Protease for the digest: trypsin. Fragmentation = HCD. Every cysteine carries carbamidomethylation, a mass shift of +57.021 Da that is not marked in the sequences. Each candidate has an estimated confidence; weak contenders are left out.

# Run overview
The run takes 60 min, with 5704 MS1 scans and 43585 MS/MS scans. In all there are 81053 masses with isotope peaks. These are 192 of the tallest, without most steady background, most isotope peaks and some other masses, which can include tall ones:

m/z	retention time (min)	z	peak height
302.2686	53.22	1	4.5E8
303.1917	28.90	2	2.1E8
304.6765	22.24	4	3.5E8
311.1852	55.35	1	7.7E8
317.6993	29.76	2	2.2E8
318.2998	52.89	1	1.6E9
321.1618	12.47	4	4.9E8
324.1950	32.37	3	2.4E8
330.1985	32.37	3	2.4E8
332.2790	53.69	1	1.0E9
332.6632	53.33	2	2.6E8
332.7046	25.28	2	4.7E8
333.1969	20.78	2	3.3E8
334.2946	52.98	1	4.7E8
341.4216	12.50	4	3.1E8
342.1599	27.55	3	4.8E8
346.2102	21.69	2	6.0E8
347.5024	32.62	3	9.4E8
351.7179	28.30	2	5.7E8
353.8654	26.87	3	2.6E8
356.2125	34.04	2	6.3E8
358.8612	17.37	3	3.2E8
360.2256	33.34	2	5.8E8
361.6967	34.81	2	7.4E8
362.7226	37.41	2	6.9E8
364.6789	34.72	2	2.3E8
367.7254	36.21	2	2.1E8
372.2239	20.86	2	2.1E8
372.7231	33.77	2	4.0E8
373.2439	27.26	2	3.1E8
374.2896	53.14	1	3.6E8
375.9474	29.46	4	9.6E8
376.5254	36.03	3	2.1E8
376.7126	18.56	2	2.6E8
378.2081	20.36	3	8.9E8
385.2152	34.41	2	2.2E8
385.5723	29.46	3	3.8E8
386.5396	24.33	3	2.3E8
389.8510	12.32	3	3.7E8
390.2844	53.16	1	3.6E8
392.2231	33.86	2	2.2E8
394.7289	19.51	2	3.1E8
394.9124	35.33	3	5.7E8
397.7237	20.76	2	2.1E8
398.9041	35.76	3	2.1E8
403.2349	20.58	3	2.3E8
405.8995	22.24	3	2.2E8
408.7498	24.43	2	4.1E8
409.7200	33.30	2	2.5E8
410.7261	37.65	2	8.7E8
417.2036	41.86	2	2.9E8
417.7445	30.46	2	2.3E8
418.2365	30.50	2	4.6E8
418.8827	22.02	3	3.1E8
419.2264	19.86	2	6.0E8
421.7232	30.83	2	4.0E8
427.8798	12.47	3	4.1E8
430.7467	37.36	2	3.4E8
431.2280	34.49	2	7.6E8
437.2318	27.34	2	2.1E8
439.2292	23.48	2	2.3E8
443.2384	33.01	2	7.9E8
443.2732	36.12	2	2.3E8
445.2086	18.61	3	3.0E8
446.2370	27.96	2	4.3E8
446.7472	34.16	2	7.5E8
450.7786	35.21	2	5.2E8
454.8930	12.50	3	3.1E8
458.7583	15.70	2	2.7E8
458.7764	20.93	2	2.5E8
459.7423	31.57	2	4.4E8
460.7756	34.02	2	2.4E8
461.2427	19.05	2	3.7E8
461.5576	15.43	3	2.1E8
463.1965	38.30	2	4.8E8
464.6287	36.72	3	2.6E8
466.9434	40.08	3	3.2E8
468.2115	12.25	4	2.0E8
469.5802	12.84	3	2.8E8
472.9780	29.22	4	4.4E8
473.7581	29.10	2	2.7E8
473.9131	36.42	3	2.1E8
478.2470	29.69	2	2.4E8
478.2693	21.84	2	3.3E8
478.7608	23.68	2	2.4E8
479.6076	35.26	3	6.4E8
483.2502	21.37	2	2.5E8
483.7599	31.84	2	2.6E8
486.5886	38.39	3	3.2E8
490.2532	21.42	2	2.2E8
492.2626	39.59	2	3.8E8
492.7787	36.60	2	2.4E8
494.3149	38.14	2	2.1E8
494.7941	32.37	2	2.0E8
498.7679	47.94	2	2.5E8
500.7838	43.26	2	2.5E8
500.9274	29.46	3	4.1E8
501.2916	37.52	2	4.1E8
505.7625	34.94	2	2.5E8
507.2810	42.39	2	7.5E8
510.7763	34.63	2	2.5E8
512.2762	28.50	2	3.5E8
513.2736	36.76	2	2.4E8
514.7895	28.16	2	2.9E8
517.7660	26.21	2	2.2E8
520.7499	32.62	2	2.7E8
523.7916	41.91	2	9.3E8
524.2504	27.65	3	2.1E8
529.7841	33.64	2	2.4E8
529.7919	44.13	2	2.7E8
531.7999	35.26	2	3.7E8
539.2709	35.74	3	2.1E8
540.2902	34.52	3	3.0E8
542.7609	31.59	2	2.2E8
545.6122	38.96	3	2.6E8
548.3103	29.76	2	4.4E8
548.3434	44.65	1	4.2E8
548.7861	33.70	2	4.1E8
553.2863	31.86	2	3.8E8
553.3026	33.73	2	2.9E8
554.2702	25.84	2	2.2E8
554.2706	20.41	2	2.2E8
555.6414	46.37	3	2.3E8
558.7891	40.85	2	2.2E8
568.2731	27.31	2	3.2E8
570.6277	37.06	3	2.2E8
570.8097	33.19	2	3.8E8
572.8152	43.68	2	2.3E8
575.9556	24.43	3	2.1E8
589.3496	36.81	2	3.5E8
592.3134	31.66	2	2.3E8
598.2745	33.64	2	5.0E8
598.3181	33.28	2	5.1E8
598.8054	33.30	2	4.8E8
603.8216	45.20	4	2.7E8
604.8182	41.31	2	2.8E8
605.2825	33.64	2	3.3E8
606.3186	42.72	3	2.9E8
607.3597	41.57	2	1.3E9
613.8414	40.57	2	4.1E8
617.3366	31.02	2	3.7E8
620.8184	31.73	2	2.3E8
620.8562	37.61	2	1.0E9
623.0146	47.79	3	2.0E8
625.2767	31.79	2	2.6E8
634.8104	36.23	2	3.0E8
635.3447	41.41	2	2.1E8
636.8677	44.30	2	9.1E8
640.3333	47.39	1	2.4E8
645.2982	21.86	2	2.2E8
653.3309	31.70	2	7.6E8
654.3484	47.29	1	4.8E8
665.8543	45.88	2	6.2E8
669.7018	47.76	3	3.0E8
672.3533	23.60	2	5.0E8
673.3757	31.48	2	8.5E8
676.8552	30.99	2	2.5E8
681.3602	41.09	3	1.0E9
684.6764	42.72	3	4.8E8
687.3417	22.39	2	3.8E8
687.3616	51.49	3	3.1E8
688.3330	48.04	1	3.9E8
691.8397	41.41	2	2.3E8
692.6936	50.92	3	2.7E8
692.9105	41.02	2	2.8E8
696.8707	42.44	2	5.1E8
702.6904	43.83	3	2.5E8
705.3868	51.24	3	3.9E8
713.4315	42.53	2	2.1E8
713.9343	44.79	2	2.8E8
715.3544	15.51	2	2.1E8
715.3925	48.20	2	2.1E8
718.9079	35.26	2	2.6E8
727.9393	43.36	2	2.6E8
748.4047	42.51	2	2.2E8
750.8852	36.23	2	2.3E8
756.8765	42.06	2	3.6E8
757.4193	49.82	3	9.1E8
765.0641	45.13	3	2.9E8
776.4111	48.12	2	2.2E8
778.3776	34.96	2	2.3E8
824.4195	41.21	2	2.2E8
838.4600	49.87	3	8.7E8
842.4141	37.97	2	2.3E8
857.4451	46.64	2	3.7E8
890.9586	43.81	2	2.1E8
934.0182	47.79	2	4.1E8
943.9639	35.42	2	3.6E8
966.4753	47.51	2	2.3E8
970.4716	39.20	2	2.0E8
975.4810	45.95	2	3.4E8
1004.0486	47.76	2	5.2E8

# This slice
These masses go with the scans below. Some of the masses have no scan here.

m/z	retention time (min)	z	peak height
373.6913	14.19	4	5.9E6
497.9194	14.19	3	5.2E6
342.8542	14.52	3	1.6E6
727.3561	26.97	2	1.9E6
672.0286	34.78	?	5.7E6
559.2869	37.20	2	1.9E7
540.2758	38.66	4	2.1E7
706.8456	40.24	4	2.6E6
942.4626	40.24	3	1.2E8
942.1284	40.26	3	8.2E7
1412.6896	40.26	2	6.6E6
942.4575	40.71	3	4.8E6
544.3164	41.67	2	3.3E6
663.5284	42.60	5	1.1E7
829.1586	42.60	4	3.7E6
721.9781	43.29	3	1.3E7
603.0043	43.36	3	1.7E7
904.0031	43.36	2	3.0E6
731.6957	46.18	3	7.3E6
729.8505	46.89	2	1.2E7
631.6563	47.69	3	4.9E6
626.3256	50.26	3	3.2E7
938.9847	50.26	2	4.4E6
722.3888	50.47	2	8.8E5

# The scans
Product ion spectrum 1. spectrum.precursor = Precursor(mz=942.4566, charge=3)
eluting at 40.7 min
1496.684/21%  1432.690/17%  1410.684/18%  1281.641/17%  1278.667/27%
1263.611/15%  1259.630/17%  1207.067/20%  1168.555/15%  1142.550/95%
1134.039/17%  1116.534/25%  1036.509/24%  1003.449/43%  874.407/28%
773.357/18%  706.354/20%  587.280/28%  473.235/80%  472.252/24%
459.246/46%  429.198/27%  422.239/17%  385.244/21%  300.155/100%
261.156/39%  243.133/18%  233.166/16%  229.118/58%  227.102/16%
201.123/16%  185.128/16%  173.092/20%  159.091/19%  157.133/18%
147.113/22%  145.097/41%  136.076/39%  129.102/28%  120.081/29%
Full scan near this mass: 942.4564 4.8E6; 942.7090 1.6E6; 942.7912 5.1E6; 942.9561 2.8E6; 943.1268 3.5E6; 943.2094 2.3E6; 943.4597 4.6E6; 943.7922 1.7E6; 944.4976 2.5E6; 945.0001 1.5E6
Top candidate: LDALEPDNRIESEGGLIETWNPN[+0.9840]NK (90%); else LDALEPDNRIESEGGLIETWNPNN[+0.9840]K (5%)
The site of the modification is ambiguous.
Annotation for the leading candidate: y1-H2O (129.102), y1 (147.113), int(AL-CO) (157.133), imm W (159.091), int(AL) (185.128), a2 (201.123), int(EP) (227.102), b2 (229.118), int(LE) (243.133), y2 (261.156), b3 (300.155), y7-NH3 2+ (429.198), y4 (473.235), y5 (587.280), y6 (773.357), y7 (874.407), y8 (1003.449), y18 2+ (1036.509), y9 (1116.534), y20-NH3 2+ (1134.039), y20 2+ (1142.550), b21-NH3 2+ (1168.555), y21 2+ (1207.067), y22 2+ (1263.611)

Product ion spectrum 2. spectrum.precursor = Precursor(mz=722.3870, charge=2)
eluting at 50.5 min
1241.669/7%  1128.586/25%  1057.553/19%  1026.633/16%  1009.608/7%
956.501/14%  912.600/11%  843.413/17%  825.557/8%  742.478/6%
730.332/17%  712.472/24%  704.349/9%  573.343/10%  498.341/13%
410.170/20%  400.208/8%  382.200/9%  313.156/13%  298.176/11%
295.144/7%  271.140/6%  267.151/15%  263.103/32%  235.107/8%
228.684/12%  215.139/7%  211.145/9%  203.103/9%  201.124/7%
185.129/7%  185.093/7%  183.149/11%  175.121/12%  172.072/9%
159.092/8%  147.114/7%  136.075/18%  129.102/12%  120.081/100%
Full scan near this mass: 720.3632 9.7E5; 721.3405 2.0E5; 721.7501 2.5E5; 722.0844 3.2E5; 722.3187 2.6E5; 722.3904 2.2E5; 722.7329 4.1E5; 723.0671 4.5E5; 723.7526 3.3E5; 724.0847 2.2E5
Top candidate: TTIATLLYNMFR (99%)
Annotation: imm F (120.081), imm Y (136.075), y1 (175.121), b2-H2O (185.093), int(IA) (185.129), b2 (203.103), int(TI) (215.139), b3-H2O (298.176), y5 (730.332), y6 (843.413), y7 (956.501), y8 (1057.553), y9 (1128.586), y10 (1241.669)

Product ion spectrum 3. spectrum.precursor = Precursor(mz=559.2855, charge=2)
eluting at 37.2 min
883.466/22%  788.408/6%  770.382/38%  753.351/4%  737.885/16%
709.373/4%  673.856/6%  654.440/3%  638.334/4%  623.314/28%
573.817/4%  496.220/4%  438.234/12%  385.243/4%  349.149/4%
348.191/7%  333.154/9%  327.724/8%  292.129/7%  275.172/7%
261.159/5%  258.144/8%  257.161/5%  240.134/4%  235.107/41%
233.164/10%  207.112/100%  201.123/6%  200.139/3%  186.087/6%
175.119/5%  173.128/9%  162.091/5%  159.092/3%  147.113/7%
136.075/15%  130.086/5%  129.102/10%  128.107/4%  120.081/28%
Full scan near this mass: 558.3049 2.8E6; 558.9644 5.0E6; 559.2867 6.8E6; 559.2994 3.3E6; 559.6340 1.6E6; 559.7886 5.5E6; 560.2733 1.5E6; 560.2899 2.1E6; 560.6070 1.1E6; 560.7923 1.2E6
Top candidate: SFLFGQYQK (90%)
Annotation: imm F (120.081), y1-H2O (129.102), y1-NH3 (130.086), imm Y (136.075), y1 (147.113), int(GQ) (186.087), a2 (207.112), int(FL-CO) (233.164), b2 (235.107), y2-H2O (257.161), y2-NH3 (258.144), int(FL) (261.159), y2 (275.172), int(QY) (292.129), int(FGQ) (333.154), b3 (348.191), int(GQY) (349.149), y3 (438.234), int(FGQY) (496.220), y5 (623.314), y6-NH3 (753.351), y6 (770.382), y7 (883.466)

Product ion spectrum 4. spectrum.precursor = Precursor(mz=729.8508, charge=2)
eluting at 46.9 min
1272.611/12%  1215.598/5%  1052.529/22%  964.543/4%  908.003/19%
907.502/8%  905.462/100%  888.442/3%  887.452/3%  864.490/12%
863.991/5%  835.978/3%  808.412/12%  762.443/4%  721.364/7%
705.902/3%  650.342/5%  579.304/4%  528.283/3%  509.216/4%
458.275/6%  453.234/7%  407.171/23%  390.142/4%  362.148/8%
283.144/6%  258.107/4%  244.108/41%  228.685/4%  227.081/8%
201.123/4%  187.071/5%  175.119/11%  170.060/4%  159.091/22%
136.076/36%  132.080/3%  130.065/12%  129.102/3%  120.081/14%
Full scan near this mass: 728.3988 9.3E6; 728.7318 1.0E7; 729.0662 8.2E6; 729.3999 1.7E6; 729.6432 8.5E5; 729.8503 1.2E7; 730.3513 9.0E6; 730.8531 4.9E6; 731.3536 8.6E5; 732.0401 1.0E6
Top candidate: WGYFPSAAFAWR (99%)
Annotation: imm F (120.081), imm Y (136.076), imm W (159.091), y1 (175.119), b2 (244.108), b3 (407.171), y8 2+ (453.234), y4 (579.304), y5 (650.342), y7 (808.412), y8-H2O (887.452), y8-NH3 (888.442), y8 (905.462), y9 (1052.529), y10 (1215.598), y11 (1272.611)

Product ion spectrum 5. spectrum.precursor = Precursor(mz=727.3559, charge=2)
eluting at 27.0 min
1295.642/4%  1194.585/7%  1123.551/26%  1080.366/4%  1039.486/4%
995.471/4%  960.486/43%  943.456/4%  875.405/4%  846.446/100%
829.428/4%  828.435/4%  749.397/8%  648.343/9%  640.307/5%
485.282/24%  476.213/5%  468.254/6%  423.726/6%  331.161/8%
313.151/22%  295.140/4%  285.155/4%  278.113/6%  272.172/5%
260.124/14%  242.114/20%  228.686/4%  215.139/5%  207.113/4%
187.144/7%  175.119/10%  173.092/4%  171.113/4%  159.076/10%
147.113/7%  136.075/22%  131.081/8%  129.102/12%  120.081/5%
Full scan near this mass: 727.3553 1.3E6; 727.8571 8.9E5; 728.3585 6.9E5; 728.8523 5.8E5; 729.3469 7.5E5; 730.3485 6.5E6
Top candidate: SATAYNPTYPNVR (99%)
Annotation: a2 (131.081), imm Y (136.075), b2 (159.076), int(AT) (173.092), y1 (175.119), b3-H2O (242.114), b3 (260.124), int(YN) (278.113), b4-H2O (313.151), b4 (331.161), y7 2+ (423.726), y4-NH3 (468.254), b5-H2O (476.213), y4 (485.282), y5 (648.343), y6 (749.397), y7-H2O (828.435), y7 (846.446), y8-NH3 (943.456), y8 (960.486), y9 (1123.551), y10 (1194.585), y11 (1295.642)

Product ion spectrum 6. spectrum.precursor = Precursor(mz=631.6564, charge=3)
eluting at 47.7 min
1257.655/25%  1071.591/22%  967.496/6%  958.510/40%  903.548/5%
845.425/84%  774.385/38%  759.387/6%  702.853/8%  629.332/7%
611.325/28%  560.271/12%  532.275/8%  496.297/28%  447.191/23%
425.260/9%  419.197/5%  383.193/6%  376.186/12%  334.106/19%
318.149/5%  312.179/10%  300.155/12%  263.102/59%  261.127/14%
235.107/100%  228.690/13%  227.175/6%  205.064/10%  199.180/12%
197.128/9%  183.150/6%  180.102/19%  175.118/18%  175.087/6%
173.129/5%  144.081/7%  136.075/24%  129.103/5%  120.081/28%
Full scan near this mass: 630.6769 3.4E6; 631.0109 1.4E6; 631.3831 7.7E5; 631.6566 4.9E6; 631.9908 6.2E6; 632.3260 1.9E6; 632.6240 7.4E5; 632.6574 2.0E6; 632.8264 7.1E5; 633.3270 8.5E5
Top candidate: DFILM[+15.9949]GELIAYDALHR (99%)
Annotation: imm F (120.081), imm Y (136.075), y1 (175.118), int(IL-CO) (199.180), int(M[+15.9949]G) (205.064), int(IL) (227.175), a2 (235.107), int(LM[+15.9949]) (261.127), b2 (263.102), int(GEL) (300.155), y2 (312.179), int(LM[+15.9949]G) (318.149), int(M[+15.9949]GE) (334.106), b3 (376.186), y3 (425.260), int(LM[+15.9949]GE) (447.191), y4 (496.297), y5 (611.325), y11 2+ (629.332), y12 2+ (702.853), y13 2+ (759.387), y6 (774.385), y7 (845.425), y8 (958.510), y9 (1071.591), y11 (1257.655)

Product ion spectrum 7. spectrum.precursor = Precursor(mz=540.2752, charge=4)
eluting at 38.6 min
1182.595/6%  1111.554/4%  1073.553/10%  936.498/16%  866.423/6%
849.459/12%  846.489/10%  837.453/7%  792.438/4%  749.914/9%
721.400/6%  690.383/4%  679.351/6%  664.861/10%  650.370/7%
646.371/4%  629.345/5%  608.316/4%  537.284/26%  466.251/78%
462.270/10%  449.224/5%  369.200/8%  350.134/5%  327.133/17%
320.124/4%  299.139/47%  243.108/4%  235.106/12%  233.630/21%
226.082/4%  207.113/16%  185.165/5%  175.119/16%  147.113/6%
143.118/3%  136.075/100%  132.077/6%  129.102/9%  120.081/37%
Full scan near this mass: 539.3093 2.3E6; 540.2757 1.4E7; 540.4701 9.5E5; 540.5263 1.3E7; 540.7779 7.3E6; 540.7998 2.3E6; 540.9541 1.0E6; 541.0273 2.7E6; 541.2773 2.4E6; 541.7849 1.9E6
Top candidate: YYADFGLAAIHSAQLAPGHR (99%)
Annotation: imm F (120.081), imm Y (136.075), y1 (175.119), int(YA-CO) (207.113), y4 2+ (233.630), int(YA) (235.106), a2 (299.139), int(DFG) (320.124), b2 (327.133), int(YAD) (350.134), y3 (369.200), y4-NH3 (449.224), y4 (466.251), y5 (537.284), y12 2+ (629.345), y6 (650.370), y13 2+ (664.861), y14 2+ (721.400), y15 2+ (749.914), y8 (849.459), y9 (936.498), y10 (1073.553)

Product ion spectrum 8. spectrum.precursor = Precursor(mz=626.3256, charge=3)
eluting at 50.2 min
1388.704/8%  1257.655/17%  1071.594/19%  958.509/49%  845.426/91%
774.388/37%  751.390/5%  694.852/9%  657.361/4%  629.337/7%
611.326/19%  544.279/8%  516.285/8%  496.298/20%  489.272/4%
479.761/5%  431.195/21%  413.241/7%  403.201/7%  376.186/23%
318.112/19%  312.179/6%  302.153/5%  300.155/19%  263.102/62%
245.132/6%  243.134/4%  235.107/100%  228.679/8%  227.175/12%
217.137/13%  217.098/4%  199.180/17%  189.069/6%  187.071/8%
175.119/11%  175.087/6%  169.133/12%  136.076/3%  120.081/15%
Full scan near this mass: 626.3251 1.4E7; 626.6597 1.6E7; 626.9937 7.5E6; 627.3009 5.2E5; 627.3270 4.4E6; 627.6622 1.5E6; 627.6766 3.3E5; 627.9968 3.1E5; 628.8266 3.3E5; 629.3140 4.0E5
Compared with scan 6, the neutral mass is about 15.99 Da lighter. Shared peaks include that scan's y4, y5, y6, y7, y8, y9, y11 and y11 2+. Shifted by that mass, divided by the ion's charge: scan 6's y12 2+ to 694.852, y13 2+ to 751.390.
Top candidate: DFILMGELIAYDALHR (99%)
Annotation: imm F (120.081), imm Y (136.076), y1 (175.119), int(GE) (187.071), int(MG) (189.069), int(IL-CO) (199.180), int(LM-CO) (217.137), int(IL) (227.175), a2 (235.107), int(EL) (243.134), int(LM) (245.132), b2 (263.102), int(GEL) (300.155), int(LMG) (302.153), y2 (312.179), int(MGE) (318.112), b3 (376.186), int(GELI) (413.241), int(LMGE) (431.195), y8 2+ (479.761), b4 (489.272), y4 (496.298), y5 (611.326), y11 2+ (629.337), y12 2+ (694.852), y13 2+ (751.390), y6 (774.388), y7 (845.426), y8 (958.509), y9 (1071.594), y11 (1257.655), y12 (1388.704)

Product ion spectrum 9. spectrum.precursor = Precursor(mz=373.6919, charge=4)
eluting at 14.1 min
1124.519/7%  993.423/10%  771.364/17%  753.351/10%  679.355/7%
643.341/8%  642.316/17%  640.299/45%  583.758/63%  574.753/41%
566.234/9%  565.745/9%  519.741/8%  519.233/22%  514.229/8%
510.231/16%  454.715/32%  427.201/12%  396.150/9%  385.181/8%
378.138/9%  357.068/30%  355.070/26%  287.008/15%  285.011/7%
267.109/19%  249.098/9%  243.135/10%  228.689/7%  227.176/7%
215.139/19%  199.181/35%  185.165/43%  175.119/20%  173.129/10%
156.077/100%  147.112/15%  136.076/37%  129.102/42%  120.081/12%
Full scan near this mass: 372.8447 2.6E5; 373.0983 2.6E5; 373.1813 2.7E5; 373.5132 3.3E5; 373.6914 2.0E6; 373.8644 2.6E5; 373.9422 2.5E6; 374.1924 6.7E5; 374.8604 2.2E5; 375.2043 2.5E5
Top candidate: VLLEEHEKETQH (99%)
Annotation: y1 (156.077), a2 (185.165), int(LL-CO) (199.181), int(LE-CO) (215.139), int(LL) (227.176), int(LE) (243.135), y2-NH3 (267.109), int(EEH-H2O) (378.138), y3 (385.181), int(EEH) (396.150), y10 3+ (427.201), y7 2+ (454.715), y8-H2O 2+ (510.231), y4 (514.229), y8 2+ (519.233), y9-H2O 2+ (574.753), y9 2+ (583.758), y10 2+ (640.299), y5 (642.316), y6-H2O (753.351), y6 (771.364)

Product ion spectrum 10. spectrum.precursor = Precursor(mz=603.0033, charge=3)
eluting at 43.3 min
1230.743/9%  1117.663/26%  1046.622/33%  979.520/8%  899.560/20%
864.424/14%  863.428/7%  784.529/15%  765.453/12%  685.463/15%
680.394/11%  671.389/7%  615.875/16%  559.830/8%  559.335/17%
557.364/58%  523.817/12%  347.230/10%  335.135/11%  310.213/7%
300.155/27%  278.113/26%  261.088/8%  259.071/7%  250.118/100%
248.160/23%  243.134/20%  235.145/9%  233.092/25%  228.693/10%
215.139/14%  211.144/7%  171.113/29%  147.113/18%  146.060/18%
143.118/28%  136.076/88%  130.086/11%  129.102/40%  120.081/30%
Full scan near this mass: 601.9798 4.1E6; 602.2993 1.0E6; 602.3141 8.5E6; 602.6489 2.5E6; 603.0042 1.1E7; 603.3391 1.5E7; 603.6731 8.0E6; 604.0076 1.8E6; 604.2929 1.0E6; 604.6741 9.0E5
Top candidate: NYGIELAFDVKPIVTK (99%)
Annotation: imm F (120.081), y1-H2O (129.102), y1-NH3 (130.086), imm Y (136.076), int(GI-CO) (143.118), y1 (147.113), int(GI) (171.113), int(PI) (211.144), int(IE-CO) (215.139), int(IE) (243.134), y2 (248.160), a2 (250.118), b2-NH3 (261.088), b2 (278.113), int(GIE) (300.155), int(PIV) (310.213), b3 (335.135), y3 (347.230), y9 2+ (523.817), y5 (557.364), y10 2+ (559.335), y11 2+ (615.875), y12-H2O 2+ (671.389), y12 2+ (680.394), y6 (685.463), y14 2+ (765.453), y7 (784.529), y8 (899.560), y9 (1046.622), y10 (1117.663), y11 (1230.743)

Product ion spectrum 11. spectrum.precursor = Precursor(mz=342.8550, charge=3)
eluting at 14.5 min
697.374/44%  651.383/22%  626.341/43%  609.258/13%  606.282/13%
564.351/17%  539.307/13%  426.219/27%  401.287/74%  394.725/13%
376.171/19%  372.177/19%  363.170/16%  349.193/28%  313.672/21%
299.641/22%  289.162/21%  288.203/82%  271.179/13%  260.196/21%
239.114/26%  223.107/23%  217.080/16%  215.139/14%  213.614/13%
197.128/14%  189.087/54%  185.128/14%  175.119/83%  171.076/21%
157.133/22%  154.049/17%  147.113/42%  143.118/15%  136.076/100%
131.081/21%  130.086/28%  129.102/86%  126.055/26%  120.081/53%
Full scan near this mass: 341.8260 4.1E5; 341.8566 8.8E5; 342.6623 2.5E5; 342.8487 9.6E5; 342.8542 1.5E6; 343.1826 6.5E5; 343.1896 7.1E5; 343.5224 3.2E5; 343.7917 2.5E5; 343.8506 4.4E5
Top candidate: THHSYILR (99%)
Annotation: imm Y (136.076), y1 (175.119), b2 (239.114), y2-NH3 (271.179), y2 (288.203), b3 (376.171), y6 2+ (394.725), y3 (401.287), y4 (564.351), y5 (651.383)

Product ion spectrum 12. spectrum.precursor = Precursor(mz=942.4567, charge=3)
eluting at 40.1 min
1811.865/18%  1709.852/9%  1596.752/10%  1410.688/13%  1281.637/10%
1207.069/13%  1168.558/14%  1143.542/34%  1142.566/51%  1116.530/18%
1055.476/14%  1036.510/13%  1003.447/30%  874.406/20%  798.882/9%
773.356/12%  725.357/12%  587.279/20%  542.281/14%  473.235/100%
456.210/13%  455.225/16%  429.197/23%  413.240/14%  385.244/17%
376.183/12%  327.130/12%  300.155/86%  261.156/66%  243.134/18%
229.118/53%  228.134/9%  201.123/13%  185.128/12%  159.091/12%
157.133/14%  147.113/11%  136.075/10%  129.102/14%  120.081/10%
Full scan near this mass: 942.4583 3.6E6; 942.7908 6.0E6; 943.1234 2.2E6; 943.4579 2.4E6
The same precursor as scan 1. The peaks in common include that scan's y4, y5, y6, y7, y8, y9, y18 2+ and y21 2+.
Top candidate: LDALEPDNRIESEGGLIETWNPN[+0.9840]NK (85%); else LDALEPDNRIESEGGLIETWNPNN[+0.9840]K (10%)
The site of the modification is ambiguous.
Annotation for the leading candidate: y1-H2O (129.102), y1 (147.113), int(AL-CO) (157.133), imm W (159.091), int(AL) (185.128), a2 (201.123), int(GGL) (228.134), b2 (229.118), int(LE) (243.134), y2 (261.156), b3 (300.155), int(PDN) (327.130), y3 (376.183), a4 (385.244), b4 (413.240), y7-NH3 2+ (429.197), y4-H2O (455.225), y4-NH3 (456.210), y4 (473.235), b5 (542.281), y5 (587.279), int(PDNRIE) (725.357), y6 (773.356), b15 2+ (798.882), y7 (874.406), y8 (1003.447), y18 2+ (1036.510), y9 (1116.530), b21-NH3 2+ (1168.558), y21 2+ (1207.069), b15 (1596.752)

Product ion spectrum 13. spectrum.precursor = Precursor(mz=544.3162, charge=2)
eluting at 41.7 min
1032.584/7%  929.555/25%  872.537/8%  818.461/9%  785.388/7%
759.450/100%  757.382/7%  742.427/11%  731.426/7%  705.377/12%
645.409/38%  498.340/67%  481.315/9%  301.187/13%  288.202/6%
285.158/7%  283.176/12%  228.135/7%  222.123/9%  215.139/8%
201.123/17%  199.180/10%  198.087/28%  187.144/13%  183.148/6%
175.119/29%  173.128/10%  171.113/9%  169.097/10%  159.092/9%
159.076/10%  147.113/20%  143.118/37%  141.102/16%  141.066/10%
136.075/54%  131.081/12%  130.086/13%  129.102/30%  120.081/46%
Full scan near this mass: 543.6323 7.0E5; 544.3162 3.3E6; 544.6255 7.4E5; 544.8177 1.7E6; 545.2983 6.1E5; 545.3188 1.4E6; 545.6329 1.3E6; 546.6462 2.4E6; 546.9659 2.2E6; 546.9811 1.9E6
Top candidate: GTGINFPILR (99%)
Annotation: imm F (120.081), a2 (131.081), b2-H2O (141.066), int(GI-CO) (143.118), b2 (159.076), int(GI) (171.113), y1 (175.119), b3-H2O (198.087), int(IN) (228.135), int(GIN) (285.158), y2 (288.202), y4-NH3 (481.315), y4 (498.340), y5 (645.409), y6-NH3 (742.427), y6 (759.450), y7 (872.537), y8 (929.555)

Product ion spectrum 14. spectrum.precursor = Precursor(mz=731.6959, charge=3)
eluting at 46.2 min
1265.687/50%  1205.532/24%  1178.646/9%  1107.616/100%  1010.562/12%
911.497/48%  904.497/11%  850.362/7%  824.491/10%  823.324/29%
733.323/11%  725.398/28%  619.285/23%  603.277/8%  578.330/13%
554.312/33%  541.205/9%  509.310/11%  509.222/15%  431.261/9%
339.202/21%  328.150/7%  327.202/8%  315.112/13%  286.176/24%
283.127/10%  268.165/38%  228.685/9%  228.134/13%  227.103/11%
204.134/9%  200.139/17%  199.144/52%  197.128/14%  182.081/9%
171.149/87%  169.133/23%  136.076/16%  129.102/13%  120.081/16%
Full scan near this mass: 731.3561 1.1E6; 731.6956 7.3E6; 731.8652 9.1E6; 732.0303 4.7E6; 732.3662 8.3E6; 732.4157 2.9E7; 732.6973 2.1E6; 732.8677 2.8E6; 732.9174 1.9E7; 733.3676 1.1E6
Top candidate: NLGYLLNSLPNNFNPESMR (60%)
Annotation: imm F (120.081), imm Y (136.076), a2 (200.139), b2 (228.134), y10 2+ (603.277), y5 (619.285), y6 (733.323), y10 (1205.532)

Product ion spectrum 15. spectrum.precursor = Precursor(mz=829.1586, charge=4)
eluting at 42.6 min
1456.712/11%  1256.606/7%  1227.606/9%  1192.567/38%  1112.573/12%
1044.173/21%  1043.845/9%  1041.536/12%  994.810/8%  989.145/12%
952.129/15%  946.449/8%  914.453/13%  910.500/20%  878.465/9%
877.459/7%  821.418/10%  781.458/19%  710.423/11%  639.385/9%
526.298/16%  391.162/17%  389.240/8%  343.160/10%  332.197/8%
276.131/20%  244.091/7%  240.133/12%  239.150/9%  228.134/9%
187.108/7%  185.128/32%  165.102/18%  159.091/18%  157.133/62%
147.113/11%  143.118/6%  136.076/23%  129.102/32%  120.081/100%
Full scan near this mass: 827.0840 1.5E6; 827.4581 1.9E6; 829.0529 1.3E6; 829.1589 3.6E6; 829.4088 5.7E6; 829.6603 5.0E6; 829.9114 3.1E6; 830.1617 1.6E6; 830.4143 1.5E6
Top candidate: ALFQDVQKPSQDEWGKTQDAMEAALHLEK (99%)
Annotation: imm F (120.081), y1-H2O (129.102), y1 (147.113), a2 (157.133), imm W (159.091), b2 (185.128), int(VQ) (228.134), int(QD) (244.091), b3 (332.197), int(QDV) (343.160), y3 (389.240), int(FQD) (391.162), y4 (526.298), y5 (639.385), y6 (710.423), y7 (781.458), y15 2+ (821.418), y8 (910.500), y16 2+ (914.453), y25 3+ (952.129), y26 3+ (994.810), y9 (1041.536), y27 3+ (1043.845), y27 3+ 13C (1044.173), y10 (1112.573), y21 2+ (1192.567), y11 (1227.606), y22 2+ (1256.606), y13 (1456.712)

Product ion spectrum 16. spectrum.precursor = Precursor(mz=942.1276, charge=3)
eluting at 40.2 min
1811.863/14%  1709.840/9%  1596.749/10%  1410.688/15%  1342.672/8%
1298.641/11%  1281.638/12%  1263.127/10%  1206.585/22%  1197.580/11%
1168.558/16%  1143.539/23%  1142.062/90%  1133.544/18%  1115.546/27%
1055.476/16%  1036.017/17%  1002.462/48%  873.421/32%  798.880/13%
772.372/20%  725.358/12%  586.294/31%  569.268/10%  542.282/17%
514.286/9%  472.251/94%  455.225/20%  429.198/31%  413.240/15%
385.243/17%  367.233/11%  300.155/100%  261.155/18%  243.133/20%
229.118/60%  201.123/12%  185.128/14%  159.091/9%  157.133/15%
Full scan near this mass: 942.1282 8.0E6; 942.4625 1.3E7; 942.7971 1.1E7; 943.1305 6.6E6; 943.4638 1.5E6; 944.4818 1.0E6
Relative to scan 1, the neutral mass is about 0.99 Da lighter. Shared peaks include scan 1's b2, b3 and y2. Shifted by that mass: that scan's y4 to 472.251, y5 to 586.294, y6 to 772.372, y7 to 873.421, y8 to 1002.462.
Top candidate: LDALEPDNRIESEGGLIETWNPNNK (99%)
Annotation: int(AL-CO) (157.133), imm W (159.091), int(AL) (185.128), a2 (201.123), b2 (229.118), int(LE) (243.133), y2 (261.155), b3 (300.155), a4 (385.243), b4 (413.240), int(DALE) (429.198), y4-NH3 (455.225), y4 (472.251), a5 (514.286), b5 (542.282), y5-NH3 (569.268), y5 (586.294), int(PDNRIE) (725.358), y6 (772.372), b15 2+ (798.880), y7 (873.421), y8 (1002.462), y18 2+ (1036.017), y9 (1115.546), y20-NH3 2+ (1133.544), y20 2+ (1142.062), b21-NH3 2+ (1168.558), y21 2+ (1206.585), y22 2+ (1263.127), y23 2+ (1298.641), y12 (1342.672), b15 (1596.749), b16 (1709.840)

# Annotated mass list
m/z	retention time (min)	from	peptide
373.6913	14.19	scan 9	VLLEEHEKETQH
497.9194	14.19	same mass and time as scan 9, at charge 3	VLLEEHEKETQH
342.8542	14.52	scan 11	THHSYILR
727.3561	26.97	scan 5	SATAYNPTYPNVR
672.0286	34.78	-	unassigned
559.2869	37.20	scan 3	SFLFGQYQK
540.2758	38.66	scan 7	YYADFGLAAIHSAQLAPGHR
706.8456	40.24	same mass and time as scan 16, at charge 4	LDALEPDNRIESEGGLIETWNPNNK
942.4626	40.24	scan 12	LDALEPDNRIESEGGLIETWNPN[+0.9840]NK (site uncertain)
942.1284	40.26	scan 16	LDALEPDNRIESEGGLIETWNPNNK
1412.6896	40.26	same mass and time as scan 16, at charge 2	LDALEPDNRIESEGGLIETWNPNNK
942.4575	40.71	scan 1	LDALEPDNRIESEGGLIETWNPN[+0.9840]NK (site uncertain)
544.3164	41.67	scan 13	GTGINFPILR
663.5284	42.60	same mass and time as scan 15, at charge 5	ALFQDVQKPSQDEWGKTQDAMEAALHLEK
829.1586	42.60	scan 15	ALFQDVQKPSQDEWGKTQDAMEAALHLEK
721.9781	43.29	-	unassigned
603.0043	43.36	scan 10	NYGIELAFDVKPIVTK
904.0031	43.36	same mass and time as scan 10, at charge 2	NYGIELAFDVKPIVTK
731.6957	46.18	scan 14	NLGYLLNSLPNNFNPESMR (uncertain)
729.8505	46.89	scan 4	WGYFPSAAFAWR
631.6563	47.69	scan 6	DFILM[+15.9949]GELIAYDALHR
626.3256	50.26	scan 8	DFILMGELIAYDALHR
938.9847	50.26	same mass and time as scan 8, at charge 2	DFILMGELIAYDALHR
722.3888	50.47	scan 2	TTIATLLYNMFR